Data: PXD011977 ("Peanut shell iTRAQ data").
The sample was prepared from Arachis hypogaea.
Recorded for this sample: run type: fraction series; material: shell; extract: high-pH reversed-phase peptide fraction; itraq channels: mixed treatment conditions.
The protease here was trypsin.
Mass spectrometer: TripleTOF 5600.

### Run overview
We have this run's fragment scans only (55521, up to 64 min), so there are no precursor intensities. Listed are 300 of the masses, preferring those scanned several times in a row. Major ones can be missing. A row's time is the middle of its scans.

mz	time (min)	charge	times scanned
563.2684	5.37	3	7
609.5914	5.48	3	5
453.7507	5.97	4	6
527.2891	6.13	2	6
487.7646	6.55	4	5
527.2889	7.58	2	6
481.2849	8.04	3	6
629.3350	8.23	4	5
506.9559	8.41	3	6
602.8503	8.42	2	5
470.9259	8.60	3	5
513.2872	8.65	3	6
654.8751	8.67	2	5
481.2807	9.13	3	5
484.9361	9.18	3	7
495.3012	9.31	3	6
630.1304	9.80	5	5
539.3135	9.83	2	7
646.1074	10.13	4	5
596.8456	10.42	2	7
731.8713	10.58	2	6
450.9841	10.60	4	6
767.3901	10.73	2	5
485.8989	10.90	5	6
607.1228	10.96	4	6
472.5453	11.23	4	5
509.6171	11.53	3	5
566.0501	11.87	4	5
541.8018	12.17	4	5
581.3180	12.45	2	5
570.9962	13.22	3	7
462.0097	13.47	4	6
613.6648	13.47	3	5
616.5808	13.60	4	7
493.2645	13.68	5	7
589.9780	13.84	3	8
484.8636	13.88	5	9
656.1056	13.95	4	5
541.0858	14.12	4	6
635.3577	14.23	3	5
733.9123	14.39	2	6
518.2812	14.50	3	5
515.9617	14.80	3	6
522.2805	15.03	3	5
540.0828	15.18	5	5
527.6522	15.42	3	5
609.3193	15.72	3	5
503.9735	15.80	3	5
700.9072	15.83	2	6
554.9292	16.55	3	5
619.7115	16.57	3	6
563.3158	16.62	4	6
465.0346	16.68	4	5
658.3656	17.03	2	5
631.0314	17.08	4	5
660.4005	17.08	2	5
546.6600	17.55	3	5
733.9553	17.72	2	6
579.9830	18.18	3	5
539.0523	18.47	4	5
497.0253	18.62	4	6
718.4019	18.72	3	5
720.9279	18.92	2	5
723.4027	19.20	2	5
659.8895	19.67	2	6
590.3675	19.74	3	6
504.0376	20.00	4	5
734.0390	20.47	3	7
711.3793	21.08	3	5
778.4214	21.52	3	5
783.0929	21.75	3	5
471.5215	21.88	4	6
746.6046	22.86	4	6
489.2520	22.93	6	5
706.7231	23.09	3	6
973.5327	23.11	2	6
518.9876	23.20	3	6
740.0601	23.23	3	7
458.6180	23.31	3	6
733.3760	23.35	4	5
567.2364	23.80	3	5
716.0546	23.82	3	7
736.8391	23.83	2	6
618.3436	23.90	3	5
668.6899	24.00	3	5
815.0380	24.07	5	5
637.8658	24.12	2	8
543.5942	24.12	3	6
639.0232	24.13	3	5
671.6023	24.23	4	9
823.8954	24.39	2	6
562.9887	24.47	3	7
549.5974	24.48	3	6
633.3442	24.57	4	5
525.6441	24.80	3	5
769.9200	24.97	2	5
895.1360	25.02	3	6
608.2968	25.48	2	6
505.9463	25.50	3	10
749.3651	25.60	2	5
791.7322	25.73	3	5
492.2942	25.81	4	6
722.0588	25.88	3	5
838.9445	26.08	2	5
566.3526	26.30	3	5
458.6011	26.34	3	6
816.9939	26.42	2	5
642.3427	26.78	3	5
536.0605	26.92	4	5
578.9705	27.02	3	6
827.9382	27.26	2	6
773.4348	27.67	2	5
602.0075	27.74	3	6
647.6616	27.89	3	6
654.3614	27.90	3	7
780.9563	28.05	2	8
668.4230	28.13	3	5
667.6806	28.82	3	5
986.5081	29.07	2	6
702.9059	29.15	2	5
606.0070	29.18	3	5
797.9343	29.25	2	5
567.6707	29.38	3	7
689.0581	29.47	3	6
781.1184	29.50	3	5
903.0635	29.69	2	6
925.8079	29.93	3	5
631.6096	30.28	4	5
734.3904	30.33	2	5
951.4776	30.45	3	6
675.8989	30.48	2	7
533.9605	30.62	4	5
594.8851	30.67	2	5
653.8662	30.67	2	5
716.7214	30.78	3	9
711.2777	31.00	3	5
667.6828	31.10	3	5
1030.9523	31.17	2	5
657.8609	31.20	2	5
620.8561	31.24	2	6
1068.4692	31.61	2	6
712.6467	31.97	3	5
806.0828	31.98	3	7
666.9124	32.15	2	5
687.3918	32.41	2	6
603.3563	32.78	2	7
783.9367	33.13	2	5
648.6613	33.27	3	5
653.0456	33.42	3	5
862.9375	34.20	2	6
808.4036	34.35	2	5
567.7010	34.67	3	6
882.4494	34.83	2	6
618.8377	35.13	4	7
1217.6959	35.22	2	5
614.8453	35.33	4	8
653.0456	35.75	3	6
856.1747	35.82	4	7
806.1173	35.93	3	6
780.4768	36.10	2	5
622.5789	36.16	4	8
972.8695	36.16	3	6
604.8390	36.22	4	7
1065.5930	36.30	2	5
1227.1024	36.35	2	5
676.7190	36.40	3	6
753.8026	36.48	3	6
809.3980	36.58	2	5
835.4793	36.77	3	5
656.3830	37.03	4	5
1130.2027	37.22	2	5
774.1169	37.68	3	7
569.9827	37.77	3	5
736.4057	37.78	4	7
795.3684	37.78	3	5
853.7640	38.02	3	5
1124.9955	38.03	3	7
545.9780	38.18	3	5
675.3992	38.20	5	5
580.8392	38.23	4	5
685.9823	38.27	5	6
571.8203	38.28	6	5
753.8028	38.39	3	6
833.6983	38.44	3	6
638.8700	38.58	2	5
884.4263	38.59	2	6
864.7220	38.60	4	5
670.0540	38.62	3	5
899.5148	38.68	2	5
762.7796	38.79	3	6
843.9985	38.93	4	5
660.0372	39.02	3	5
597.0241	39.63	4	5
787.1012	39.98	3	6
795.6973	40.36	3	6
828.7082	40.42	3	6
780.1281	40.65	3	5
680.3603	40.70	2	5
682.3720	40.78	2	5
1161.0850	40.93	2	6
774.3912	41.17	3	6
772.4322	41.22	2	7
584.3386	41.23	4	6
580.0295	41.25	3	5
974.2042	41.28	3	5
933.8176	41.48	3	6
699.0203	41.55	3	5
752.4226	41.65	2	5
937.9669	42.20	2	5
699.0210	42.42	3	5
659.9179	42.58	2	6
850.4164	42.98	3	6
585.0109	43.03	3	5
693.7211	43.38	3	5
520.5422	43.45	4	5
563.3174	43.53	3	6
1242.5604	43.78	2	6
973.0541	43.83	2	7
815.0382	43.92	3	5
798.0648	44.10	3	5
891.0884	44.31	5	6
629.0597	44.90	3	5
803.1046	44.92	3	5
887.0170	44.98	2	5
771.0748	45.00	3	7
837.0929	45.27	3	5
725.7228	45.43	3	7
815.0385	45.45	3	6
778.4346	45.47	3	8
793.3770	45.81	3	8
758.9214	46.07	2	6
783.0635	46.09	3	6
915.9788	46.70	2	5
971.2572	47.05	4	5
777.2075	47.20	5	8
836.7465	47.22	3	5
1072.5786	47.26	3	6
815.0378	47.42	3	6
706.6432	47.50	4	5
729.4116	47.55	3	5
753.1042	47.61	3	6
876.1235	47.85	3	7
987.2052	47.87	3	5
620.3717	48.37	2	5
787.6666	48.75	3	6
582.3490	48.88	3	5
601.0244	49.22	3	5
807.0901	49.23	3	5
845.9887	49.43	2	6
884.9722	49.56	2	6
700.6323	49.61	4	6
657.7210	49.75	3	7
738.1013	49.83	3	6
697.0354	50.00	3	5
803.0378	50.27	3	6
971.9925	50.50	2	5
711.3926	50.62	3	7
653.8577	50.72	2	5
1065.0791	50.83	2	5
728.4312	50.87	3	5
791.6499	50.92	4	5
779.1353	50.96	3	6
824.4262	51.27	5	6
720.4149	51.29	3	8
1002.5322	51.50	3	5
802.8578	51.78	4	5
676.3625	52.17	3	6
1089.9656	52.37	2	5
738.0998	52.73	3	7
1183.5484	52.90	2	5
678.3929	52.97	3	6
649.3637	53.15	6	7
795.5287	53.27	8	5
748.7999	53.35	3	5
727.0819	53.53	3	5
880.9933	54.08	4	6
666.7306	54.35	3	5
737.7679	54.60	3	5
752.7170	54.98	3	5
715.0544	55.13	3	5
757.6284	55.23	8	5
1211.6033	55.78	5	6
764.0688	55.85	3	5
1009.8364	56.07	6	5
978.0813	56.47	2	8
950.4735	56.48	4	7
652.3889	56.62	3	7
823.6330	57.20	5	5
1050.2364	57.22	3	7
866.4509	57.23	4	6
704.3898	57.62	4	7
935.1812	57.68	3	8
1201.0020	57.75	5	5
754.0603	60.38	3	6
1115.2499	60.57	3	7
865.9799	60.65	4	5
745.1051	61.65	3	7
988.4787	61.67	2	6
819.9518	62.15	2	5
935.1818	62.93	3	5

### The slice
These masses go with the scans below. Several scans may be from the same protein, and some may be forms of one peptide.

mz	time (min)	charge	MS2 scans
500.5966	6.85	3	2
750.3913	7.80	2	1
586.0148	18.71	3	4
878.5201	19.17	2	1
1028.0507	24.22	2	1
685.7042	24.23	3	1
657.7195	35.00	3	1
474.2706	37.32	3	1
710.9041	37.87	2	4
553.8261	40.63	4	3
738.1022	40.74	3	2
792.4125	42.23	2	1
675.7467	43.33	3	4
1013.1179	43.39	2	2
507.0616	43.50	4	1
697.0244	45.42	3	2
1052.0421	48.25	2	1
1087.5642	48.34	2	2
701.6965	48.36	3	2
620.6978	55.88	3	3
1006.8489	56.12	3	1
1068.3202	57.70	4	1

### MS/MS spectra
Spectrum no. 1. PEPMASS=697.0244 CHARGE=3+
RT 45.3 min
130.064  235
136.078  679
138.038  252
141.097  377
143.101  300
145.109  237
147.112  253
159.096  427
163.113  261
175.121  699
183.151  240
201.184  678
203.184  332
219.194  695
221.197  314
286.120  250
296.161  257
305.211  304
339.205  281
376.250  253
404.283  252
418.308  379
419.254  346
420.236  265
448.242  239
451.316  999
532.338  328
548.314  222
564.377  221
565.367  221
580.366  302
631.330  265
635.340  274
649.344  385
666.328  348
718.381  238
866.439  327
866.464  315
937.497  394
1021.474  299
Proposed peptide: [+304.2054]-GGETSTN[+0.9840]SIASIFAWSR
Match confidence: moderate, 70%
Alternative assignments: [+304.2054]-GGETSTNSIASIFAWSR isolated at M+1, very weak, 10%
A deamidated peptide is hard to tell from a heavier isotope of the unmodified one.
Marked peaks for the leading candidate:
y1 175.121
whole tag 305.211
b2 419.254
b4-H2O 631.330
b4 649.344
y5 666.328
b5-H2O 718.381
y7 866.464
y8 937.497
b8-H2O 1021.474

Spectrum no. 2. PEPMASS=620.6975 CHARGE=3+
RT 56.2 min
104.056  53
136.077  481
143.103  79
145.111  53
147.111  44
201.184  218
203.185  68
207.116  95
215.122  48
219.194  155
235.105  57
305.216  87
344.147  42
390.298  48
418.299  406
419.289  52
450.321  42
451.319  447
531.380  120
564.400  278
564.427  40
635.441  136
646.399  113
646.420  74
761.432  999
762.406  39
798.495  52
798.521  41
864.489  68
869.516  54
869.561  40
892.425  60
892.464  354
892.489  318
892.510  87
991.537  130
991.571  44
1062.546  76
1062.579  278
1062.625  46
Proposed peptide: [+304.2054]-LIDDMVAYALK[+304.2054]
Match confidence: very strong, 99%
Marked peaks:
imm(M) 104.056
imm(Y) 136.077
internal-AY 235.105
internal-IDD 344.147
a1 390.298
b1 418.299
y1 451.319
b2 531.380
y2 564.400
y3 635.441
b3 646.399
b4 761.432
y4 798.495
b5 892.464
b6 991.537
b7 1062.579

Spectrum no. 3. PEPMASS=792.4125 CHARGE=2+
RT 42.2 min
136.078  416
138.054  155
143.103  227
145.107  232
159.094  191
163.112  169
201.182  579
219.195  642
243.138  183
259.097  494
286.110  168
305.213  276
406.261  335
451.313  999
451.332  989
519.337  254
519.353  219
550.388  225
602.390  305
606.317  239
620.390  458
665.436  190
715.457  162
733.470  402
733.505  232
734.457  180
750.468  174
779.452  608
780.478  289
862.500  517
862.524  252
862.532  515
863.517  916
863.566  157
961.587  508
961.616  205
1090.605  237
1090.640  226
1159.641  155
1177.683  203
Proposed peptide: no confident match

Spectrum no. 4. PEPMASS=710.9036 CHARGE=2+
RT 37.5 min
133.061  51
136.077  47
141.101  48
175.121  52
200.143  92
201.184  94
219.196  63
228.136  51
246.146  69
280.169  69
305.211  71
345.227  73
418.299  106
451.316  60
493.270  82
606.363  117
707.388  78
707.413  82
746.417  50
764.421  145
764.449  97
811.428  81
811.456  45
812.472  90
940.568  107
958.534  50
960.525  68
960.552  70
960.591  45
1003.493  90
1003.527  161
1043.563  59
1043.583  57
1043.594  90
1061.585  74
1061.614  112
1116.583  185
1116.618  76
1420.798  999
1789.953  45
Proposed peptide: [+304.2054]-ISELEAELGR
Match confidence: strong, 90%
Marked peaks:
y1 175.121
whole tag 305.211
y3 345.227
b1 418.299
y9 1003.493
prec 1420.798

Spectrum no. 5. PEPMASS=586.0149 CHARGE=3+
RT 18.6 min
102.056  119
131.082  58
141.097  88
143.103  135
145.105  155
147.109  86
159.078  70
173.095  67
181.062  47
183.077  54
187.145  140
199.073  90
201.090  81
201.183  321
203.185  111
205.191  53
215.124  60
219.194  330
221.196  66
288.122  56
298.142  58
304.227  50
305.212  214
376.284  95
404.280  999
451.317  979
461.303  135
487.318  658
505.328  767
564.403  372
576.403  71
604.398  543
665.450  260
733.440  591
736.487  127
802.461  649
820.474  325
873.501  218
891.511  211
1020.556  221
Proposed peptide: [+304.2054]-VTVESAEATLK[+304.2054]
Match confidence: very strong, 99%
Marked peaks:
imm(E) 102.056
internal-SA-CO 131.082
internal-SA 159.078
whole tag 305.212
a1 376.284
b1 404.280
y1 451.317
b2-H2O 487.318
b2 505.328
y2 564.403
a3 576.403
b3 604.398
y3 665.450
b4 733.440
y4 736.487
b5-H2O 802.461
b5 820.474
b6-H2O 873.501
b6 891.511
b7 1020.556

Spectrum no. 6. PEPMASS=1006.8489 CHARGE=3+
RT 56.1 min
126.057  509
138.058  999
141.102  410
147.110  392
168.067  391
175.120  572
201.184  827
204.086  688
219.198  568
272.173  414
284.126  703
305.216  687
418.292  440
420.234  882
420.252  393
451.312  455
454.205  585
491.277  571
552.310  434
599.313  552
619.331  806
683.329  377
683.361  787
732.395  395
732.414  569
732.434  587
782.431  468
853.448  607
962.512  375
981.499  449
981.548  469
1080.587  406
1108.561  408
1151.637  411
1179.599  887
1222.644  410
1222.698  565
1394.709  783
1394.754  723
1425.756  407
Proposed peptide: [+304.2054]-N[+0.9840]AAGISSGSSSADTIGDAGLQAVMTYLR
Match confidence: strong, 90%
Marked peaks:
y1 175.120
b1 420.234
b2 491.277
y4 552.310
b4 619.331
y5 683.361
b5 732.414
y6 782.431
y7 853.448
y8 981.499
y10 1151.637
y11 1222.644
y13 1394.709

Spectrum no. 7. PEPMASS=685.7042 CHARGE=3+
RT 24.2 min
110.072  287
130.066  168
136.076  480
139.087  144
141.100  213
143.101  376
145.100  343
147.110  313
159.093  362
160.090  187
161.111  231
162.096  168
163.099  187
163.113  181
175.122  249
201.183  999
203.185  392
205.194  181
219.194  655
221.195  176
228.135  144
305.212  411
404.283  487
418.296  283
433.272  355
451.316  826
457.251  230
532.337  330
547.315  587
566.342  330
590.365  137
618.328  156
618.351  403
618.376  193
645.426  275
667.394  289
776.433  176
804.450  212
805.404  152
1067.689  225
Proposed peptide: [+304.2054]-QNAWLNDELTDK[+304.2054]
Match confidence: very strong, 99%
Marked peaks:
imm(W) 159.093
whole tag 305.212
b1 433.272
y1 451.316
b2 547.315
y2 566.342
b3 618.351
y3 667.394

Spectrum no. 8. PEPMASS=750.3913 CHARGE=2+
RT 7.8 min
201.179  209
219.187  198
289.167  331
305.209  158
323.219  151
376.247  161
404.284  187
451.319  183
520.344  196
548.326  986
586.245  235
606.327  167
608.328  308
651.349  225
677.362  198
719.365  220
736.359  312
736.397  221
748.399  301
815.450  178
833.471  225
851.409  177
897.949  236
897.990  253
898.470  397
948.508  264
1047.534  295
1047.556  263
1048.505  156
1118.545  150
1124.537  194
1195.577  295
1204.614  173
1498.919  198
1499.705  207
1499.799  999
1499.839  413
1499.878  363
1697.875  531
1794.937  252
Proposed peptide: no peptide assigned

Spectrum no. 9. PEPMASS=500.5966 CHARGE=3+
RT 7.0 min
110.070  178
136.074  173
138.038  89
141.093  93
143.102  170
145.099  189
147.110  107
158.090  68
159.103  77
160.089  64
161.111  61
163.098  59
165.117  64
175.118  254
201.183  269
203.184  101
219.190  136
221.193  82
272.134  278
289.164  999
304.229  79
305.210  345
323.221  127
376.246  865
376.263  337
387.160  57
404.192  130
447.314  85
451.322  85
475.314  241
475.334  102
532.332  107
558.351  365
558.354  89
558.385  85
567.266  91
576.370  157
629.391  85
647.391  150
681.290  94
Proposed peptide: [+304.2054]-AVTAATNYN[+0.9840]NR
Match confidence: very strong, 98%
Marked peaks:
imm(Y) 136.074
y1-NH3 158.090
y1 175.118
y2-NH3 272.134
y2 289.164
whole tag 305.210
b1 376.246
y3-NH3 387.160
y3 404.192
a2 447.314
b2 475.314
b3-H2O 558.354
b3 576.370
b4-H2O 629.391
b4 647.391
y5 681.290

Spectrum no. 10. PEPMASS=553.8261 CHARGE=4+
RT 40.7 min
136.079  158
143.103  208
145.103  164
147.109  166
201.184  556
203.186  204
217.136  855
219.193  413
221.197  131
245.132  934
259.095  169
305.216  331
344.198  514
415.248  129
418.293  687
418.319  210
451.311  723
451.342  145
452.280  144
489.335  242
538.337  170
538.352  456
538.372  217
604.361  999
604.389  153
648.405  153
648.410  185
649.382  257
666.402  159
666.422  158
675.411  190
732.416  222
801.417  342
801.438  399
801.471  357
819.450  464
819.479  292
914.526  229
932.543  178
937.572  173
Proposed peptide: [+304.2054]-LADAGSIPFVASIQSK[+304.2054]
Match confidence: very strong, 99%
Marked peaks:
internal-PFV 344.198
b1 418.293
y1 451.311
b2 489.335
y2 538.352
b3 604.361
y3-H2O 648.405
y3-NH3 649.382
y3 666.402
b4 675.411
b5 732.416
b6-H2O 801.438
b6 819.450
b7-H2O 914.526
b7 932.543
y6 937.572

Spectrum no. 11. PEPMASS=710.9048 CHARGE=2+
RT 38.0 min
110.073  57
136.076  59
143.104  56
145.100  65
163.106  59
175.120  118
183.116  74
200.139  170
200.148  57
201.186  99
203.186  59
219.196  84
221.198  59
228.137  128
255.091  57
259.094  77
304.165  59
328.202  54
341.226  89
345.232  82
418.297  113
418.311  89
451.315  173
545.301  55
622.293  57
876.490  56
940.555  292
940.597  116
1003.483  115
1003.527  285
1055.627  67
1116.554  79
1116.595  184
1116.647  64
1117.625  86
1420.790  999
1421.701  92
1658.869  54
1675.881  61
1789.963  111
Proposed peptide: [+304.2054]-ISELEAELGR
Match confidence: strong, 90%
Marked peaks:
y1 175.120
y3-NH3 328.202
b1 418.297
y5 545.301
b5 876.490
prec 1420.790

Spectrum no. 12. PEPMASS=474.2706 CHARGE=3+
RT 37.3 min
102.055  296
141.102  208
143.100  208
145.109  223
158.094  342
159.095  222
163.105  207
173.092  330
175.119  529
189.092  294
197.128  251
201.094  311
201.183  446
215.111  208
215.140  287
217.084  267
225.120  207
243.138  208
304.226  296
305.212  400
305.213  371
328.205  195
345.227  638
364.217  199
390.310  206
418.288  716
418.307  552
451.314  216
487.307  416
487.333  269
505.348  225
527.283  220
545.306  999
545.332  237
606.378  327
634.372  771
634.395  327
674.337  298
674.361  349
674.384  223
The same neutral mass as scan 4, in a different charge state and at about the same time. The peaks in common include scan 4's b1, y1 and y3.
Proposed peptide: [+304.2054]-ISELEAELGR
Match confidence: very strong, 99%
Marked peaks:
imm(E) 102.055
y1-NH3 158.094
y1 175.119
y2-NH3 215.111
whole tag 305.213
y3 345.227
b1 418.288
y5 545.306
a3 606.378
b3 634.372
y6 674.337

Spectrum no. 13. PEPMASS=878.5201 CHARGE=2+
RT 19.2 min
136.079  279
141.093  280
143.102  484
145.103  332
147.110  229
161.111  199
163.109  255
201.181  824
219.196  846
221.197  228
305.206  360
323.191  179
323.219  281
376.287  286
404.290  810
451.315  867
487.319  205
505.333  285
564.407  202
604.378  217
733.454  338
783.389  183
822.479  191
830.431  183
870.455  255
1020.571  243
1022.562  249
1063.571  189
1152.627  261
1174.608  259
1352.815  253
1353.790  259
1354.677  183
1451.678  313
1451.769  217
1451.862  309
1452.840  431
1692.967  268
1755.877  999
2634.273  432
The same neutral mass as scan 5, at another charge. The peaks in common include that scan's b1, b2, b4, b7, y1 and y2.
Proposed peptide: [+304.2054]-VTVESAEATLK[+304.2054]
Match confidence: very strong, 99%
Marked peaks:
a1 376.287
b1 404.290
y1 451.315
b2-H2O 487.319
b2 505.333
y2 564.407
b4 733.454
b7 1020.571
y8 1152.627
b9-H2O 1174.608

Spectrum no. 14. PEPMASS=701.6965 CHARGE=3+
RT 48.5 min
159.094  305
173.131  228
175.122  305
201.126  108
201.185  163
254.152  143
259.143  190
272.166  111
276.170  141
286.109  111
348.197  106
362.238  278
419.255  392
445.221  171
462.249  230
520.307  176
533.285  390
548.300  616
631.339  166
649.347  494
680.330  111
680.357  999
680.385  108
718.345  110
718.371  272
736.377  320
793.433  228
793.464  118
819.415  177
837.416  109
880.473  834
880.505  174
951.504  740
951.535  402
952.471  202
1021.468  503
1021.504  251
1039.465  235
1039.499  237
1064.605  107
Proposed peptide: [+304.2054]-GGETSTN[+0.9840]SIASIFAWTR
Match confidence: very strong, 98%
Marked peaks:
imm(W) 159.094
internal-SI-CO 173.131
y1 175.122
internal-SI 201.126
y2-NH3 259.143
y2 276.170
b1 362.238
b2 419.255
y3-NH3 445.221
y3 462.249
a3 520.307
y4 533.285
b3 548.300
b4-H2O 631.339
b4 649.347
y5 680.357
b5-H2O 718.371
b5 736.377
y6 793.433
b6-H2O 819.415
b6 837.416
y7 880.473
y8 951.504
b7 952.471
b8-H2O 1021.468
b8 1039.499
y9 1064.605

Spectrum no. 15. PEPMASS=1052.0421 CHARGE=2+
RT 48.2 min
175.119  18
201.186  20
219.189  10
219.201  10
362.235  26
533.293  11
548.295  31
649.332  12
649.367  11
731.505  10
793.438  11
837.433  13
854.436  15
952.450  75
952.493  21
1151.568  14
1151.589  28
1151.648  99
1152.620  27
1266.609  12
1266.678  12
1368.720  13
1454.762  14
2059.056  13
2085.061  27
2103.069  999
Same neutral mass and time as scan 14, whose b3, b4, b6, b7, y4 and y6 are here too. So this is probably the same peptide, although on its own this scan gives no match.
Proposed peptide: unidentified

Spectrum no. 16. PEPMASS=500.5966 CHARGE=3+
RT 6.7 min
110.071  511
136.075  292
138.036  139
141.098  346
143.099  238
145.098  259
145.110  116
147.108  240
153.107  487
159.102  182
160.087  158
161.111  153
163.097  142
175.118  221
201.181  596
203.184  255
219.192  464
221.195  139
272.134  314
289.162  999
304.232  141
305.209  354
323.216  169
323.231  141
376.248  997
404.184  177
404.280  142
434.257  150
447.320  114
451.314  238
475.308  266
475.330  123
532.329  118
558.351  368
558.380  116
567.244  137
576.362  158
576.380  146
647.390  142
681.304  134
The same precursor as scan 9 and at about the same time. Recurring here: that scan's b1, b2, b3, b4, y1, y2, y3 and y5.
Proposed peptide: [+304.2054]-AVTAATNYN[+0.9840]NR
Match confidence: very strong, 98%
Marked peaks:
imm(Y) 136.075
y1 175.118
y2-NH3 272.134
y2 289.162
whole tag 305.209
b1 376.248
y3 404.184
a2 447.320
b2 475.308
b3-H2O 558.351
y4 567.244
b3 576.362
b4 647.390
y5 681.304

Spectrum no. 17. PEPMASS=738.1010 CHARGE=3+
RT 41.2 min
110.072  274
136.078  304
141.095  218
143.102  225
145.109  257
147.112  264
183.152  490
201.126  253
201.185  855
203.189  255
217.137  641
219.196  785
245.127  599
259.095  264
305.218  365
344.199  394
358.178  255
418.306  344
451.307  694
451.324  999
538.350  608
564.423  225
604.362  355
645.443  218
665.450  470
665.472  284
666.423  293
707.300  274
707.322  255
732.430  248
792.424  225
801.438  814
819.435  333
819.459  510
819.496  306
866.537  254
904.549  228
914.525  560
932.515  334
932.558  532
The same neutral mass as scan 10, in a different charge state and at about the same time. The peaks in common include that scan's b3, b5, b6, b7 and y2.
Proposed peptide: [+304.2054]-LADAGSIPFVASIQSK[+304.2054]
Match confidence: strong, 90%
Marked peaks:
whole tag 305.218
internal-PFV 344.199
b1 418.306
y1 451.324
y2 538.350
b3 604.362
y3 666.423
b5 732.430
b6-H2O 801.438
b6 819.459
y5 866.537
a7 904.549
b7-H2O 914.525
b7 932.558

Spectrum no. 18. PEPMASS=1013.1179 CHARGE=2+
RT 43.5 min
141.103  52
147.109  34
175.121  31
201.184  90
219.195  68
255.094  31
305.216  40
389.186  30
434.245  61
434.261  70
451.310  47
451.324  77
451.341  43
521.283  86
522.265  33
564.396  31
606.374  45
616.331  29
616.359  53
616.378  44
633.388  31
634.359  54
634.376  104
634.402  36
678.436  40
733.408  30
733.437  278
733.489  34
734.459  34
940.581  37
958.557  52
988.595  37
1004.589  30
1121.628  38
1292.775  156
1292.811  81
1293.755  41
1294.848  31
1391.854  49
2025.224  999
Proposed peptide: [+304.2054]-ESIVPQYILNLK[+304.2054]
Match confidence: very strong, 99%
Marked peaks:
b1 434.261
y1 451.324
b2 521.283
y2 564.396
a3 606.374
b3-H2O 616.359
b3 634.376
y3 678.436
b4 733.437
b6 958.557
prec-NH3(2+) 1004.589
b7 1121.628
y8 1292.775
y9 1391.854
prec 2025.224

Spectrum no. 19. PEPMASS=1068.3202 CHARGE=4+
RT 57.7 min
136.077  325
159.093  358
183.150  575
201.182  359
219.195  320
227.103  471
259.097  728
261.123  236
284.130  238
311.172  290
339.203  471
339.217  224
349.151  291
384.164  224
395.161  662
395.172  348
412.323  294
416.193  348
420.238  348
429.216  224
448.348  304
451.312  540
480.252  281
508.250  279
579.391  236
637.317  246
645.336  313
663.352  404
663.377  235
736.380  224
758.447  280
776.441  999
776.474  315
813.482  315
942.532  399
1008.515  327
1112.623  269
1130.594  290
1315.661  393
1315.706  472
Proposed peptide: [+304.2054]-DVGSLPEGANAVQLLSGTNVDDLAAPYVSAVESFQK[+304.2054]
Match confidence: strong, 90%
Marked peaks:
imm(Y) 136.077
b1 420.238
y1 451.312
b4-H2O 645.336
b4 663.352
b5-H2O 758.447
b5 776.441
y4 813.482
y5 942.532
y7 1112.623
b9 1130.594
b11 1315.661

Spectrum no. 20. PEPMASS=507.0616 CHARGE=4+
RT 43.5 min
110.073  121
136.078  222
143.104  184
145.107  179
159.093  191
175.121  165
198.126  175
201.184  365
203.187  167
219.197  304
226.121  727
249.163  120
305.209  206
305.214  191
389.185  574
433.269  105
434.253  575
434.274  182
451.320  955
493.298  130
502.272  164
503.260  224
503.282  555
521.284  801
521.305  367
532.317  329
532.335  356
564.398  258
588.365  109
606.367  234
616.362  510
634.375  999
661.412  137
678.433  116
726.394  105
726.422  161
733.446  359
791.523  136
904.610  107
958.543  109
The same neutral mass as scan 18, in a different charge state and at about the same time. Recurring here: that scan's b1, b2, b3, b6, y1, y2 and y3.
Proposed peptide: [+304.2054]-ESIVPQYILNLK[+304.2054]
Match confidence: very strong, 99%
Marked peaks:
whole tag 305.209
b1 434.253
y1 451.320
b2 521.284
y2 564.398
a3 606.367
b3-H2O 616.362
b3 634.375
y3-NH3 661.412
y3 678.433
y4 791.523
y5 904.610
b6 958.543

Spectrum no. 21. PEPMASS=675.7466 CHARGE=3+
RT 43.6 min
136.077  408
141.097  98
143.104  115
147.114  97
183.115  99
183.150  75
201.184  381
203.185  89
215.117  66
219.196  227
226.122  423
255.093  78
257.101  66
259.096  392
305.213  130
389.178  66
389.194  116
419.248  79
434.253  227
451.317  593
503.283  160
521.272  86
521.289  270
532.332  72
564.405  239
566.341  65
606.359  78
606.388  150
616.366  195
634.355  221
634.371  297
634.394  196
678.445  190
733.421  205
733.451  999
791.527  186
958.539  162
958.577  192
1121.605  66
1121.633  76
Same neutral mass as scan 20, at another charge and at about the same time. The peaks in common include scan 20's b1, b2, b3, b6, y1, y2, y3 and y4.
Proposed peptide: [+304.2054]-ESIVPQYILNLK[+304.2054]
Match confidence: very strong, 99%
Marked peaks:
imm(Y) 136.077
whole tag 305.213
b1 434.253
y1 451.317
b2-H2O 503.283
b2 521.289
y2 564.405
a3 606.388
b3-H2O 616.366
b3 634.371
y3 678.445
b4 733.451
y4 791.527
b6 958.539
b7 1121.605

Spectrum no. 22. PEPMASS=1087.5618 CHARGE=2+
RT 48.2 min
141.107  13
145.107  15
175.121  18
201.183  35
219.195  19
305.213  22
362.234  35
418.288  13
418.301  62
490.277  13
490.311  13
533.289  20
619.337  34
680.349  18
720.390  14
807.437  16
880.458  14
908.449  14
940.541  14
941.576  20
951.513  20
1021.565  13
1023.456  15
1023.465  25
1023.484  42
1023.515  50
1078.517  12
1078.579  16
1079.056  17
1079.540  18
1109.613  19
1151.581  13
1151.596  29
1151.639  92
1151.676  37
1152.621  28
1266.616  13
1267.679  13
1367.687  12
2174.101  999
Proposed peptide: [+304.2054]-GQETSTN[+0.9840]SIASIFAWTR
Match confidence: very strong, 98%
Marked peaks:
y1 175.121
whole tag 305.213
b1 362.234
y4 533.289
b3 619.337
y5 680.349
b4 720.390
y7 880.458
b6 908.449
y8 951.513
b7 1023.484
prec-NH3(2+) 1079.056
y10 1151.639
y12 1367.687
prec 2174.101

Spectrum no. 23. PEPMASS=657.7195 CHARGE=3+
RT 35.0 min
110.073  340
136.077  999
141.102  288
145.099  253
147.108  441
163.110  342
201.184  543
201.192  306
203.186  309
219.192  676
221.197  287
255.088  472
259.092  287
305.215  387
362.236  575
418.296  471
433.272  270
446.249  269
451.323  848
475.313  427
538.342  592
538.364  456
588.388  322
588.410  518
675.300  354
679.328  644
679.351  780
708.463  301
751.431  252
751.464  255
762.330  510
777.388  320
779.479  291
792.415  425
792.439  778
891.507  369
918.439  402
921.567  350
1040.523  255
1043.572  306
Proposed peptide: [+304.2054]-QMDLVSTIAAVSK[+304.2054]
Match confidence: very strong, 99%
Marked peaks:
b1 433.272
y1 451.323
y2 538.342
b3 679.328
y4 708.463
y5 779.479
b4 792.415
b5 891.507

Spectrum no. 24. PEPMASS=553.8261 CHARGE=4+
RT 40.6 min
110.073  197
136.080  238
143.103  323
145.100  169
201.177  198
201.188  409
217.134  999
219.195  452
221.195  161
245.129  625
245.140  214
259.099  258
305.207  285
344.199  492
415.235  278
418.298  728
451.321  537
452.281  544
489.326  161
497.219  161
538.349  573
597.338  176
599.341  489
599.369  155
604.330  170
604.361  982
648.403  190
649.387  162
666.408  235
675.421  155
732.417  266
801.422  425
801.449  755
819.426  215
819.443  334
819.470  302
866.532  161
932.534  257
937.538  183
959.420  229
Same precursor as scan 10 and at about the same time. Recurring here: that scan's b2, b3, b5, b6, b7, y1, y2 and y3.
Proposed peptide: [+304.2054]-LADAGSIPFVASIQSK[+304.2054]
Match confidence: very strong, 99%
Marked peaks:
internal-PFV 344.199
internal-PFVA 415.235
b1 418.298
y1 451.321
b2 489.326
y2 538.349
b3 604.361
y3-H2O 648.403
y3-NH3 649.387
y3 666.408
b5 732.417
b6-H2O 801.449
b6 819.443
y5 866.532
b7 932.534

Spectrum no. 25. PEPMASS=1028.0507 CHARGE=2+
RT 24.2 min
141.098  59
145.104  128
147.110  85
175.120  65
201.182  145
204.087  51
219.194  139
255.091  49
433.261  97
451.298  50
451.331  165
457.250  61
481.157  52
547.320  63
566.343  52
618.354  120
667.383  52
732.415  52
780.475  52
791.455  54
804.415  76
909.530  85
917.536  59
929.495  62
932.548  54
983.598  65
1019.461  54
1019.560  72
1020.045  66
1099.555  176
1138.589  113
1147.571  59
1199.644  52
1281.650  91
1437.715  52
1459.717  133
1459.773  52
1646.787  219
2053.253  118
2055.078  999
Same neutral mass as scan 7, in a different charge state and at about the same time. Recurring here: that scan's b2, b3, y2 and y3.
Proposed peptide: [+304.2054]-QNAWLNDELTDK[+304.2054]
Match confidence: strong, 90%
Marked peaks:
b2 547.320
y2 566.343
b3 618.354
y3 667.383
y4 780.475
b4 804.415
y5 909.530
y7 1138.589

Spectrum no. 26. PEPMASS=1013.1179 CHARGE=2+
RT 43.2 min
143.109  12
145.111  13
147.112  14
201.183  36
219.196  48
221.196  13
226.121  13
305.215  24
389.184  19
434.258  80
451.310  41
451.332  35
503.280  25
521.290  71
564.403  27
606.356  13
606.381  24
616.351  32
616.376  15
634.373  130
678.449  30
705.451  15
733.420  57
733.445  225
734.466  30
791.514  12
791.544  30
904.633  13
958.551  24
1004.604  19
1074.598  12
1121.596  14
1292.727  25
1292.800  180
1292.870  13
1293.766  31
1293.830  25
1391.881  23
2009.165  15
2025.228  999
The same precursor as scan 18 and at about the same time. Recurring here: that scan's b2, b3, b4, b6, y2, y3, y8 and y9.
Proposed peptide: [+304.2054]-ESIVPQYILNLK[+304.2054]
Match confidence: very strong, 99%
Marked peaks:
whole tag 305.215
internal-PQY 389.184
b1 434.258
y1 451.310
b2-H2O 503.280
b2 521.290
y2 564.403
a3 606.381
b3-H2O 616.351
b3 634.373
y3 678.449
a4 705.451
b4 733.445
y4 791.544
y5 904.633
b6 958.551
prec-NH3(2+) 1004.604
b7 1121.596
y8 1292.800
y9 1391.881
prec 2025.228

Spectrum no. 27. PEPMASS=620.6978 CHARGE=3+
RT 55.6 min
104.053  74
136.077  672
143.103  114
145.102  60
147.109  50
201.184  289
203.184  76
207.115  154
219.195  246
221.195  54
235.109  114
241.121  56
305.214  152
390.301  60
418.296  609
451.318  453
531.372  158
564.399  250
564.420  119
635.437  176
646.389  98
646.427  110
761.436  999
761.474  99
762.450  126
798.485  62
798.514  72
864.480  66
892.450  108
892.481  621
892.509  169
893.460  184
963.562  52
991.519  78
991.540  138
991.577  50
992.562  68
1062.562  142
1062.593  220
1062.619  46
The same precursor as scan 2. The peaks in common include that scan's b4, b5, b6, b7, y1, y2, y3 and y4.
Proposed peptide: [+304.2054]-LIDDMVAYALK[+304.2054]
Match confidence: very strong, 99%
Marked peaks:
imm(M) 104.053
imm(Y) 136.077
internal-AY 235.109
whole tag 305.214
a1 390.301
b1 418.296
y1 451.318
b2 531.372
y2 564.399
y3 635.437
b4 761.436
y4 798.514
a5 864.480
b5 892.481
b6 991.540
b7 1062.593

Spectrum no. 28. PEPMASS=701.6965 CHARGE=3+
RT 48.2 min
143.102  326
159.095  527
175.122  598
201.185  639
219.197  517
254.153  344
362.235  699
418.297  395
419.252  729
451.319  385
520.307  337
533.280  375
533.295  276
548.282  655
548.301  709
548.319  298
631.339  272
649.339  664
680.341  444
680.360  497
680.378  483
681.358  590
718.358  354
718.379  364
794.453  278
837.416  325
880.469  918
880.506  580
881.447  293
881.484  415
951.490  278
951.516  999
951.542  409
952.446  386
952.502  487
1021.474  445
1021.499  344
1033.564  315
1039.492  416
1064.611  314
Same precursor as scan 14 and at about the same time. Recurring here: scan 14's b4, b6, b8, y1, y4, y5, y7 and y8.
Proposed peptide: [+304.2054]-GGETSTN[+0.9840]SIASIFAWTR
Match confidence: very strong, 98%
Marked peaks:
imm(W) 159.095
y1 175.122
b1 362.235
b2 419.252
a3 520.307
y4 533.280
b3 548.301
b4-H2O 631.339
b4 649.339
y5 680.360
b5-H2O 718.358
b6 837.416
y7 880.469
y8 951.516
b7 952.446
b8-H2O 1021.474
b8 1039.492

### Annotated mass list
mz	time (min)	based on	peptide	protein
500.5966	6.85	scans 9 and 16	[+304.2054]-AVTAATNYN[+0.9840]NR	Galactokinase (A0A445EM30)
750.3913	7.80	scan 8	not assigned	-
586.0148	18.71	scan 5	[+304.2054]-VTVESAEATLK[+304.2054]	Isocitrate dehydrogenase [NADP] (A0A444YCA5)
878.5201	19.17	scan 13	[+304.2054]-VTVESAEATLK[+304.2054]	Isocitrate dehydrogenase [NADP] (A0A444YCA5)
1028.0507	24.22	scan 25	[+304.2054]-QNAWLNDELTDK[+304.2054]	Uncharacterized protein (A0A445CRR2)
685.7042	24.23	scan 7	[+304.2054]-QNAWLNDELTDK[+304.2054]	Uncharacterized protein (A0A445CRR2)
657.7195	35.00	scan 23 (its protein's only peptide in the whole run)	[+304.2054]-QMDLVSTIAAVSK[+304.2054]	Fibronectin type III-like domain-containing protein (A0A444WVU0) (rests on one peptide)
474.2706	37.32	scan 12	[+304.2054]-ISELEAELGR	Uncharacterized protein (A0A445CRR2)
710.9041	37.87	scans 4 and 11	[+304.2054]-ISELEAELGR	Uncharacterized protein (A0A445CRR2)
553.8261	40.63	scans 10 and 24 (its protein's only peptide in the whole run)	[+304.2054]-LADAGSIPFVASIQSK[+304.2054]	Pectin methylesterase (A0A444WXS9) (rests on one peptide)
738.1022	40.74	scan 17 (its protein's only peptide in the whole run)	[+304.2054]-LADAGSIPFVASIQSK[+304.2054]	Pectin methylesterase (A0A444WXS9) (rests on one peptide)
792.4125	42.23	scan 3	not assigned	-
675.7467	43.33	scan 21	[+304.2054]-ESIVPQYILNLK[+304.2054]	Galactokinase (A0A445EM30)
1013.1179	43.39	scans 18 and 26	[+304.2054]-ESIVPQYILNLK[+304.2054]	Galactokinase (A0A445EM30)
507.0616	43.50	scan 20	[+304.2054]-ESIVPQYILNLK[+304.2054]	Galactokinase (A0A445EM30)
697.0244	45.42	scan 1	[+304.2054]-GGETSTN[+0.9840]SIASIFAWSR (uncertain)	a variant or close relative of Isocitrate dehydrogenase [NADP] (A0A444YCA5), if the peptide is right
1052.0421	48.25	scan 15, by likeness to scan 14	[+304.2054]-GGETSTN[+0.9840]SIASIFAWTR	Isocitrate dehydrogenase [NADP] (A0A444YCA5)
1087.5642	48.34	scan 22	[+304.2054]-GQETSTN[+0.9840]SIASIFAWTR	a variant or close relative of Isocitrate dehydrogenase [NADP] (A0A444YCA5)
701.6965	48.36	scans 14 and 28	[+304.2054]-GGETSTN[+0.9840]SIASIFAWTR	Isocitrate dehydrogenase [NADP] (A0A444YCA5)
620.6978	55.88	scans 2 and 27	[+304.2054]-LIDDMVAYALK[+304.2054]	Isocitrate dehydrogenase [NADP] (A0A444YCA5)
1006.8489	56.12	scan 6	[+304.2054]-N[+0.9840]AAGISSGSSSADTIGDAGLQAVMTYLR	Uncharacterized protein (A0A445CRR2)
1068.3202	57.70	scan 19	[+304.2054]-DVGSLPEGANAVQLLSGTNVDDLAAPYVSAVESFQK[+304.2054]	Uncharacterized protein (A0A445CRR2)

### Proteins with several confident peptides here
- Scans 2, 5, 13, 14, 22, 27 and 28: 4 peptides of Isocitrate dehydrogenase [NADP] (Ahy_A07g032256, A0A444YCA5) or of its close relatives. Scan 1 may belong here too.
- Scans 4, 6, 7, 11, 12, 19 and 25: 4 peptides of Uncharacterized protein (Ahy_A06g028755, A0A445CRR2). These scans cover residues 165-174, 192-203, 1184-1211 and 1558-1593 of its 2067 residues.
- Scans 9, 16, 18, 20, 21 and 26: 2 peptides of Galactokinase (Ahy_A01g001101, A0A445EM30). These scans cover residues 256-266 and 450-461 of its 497 residues.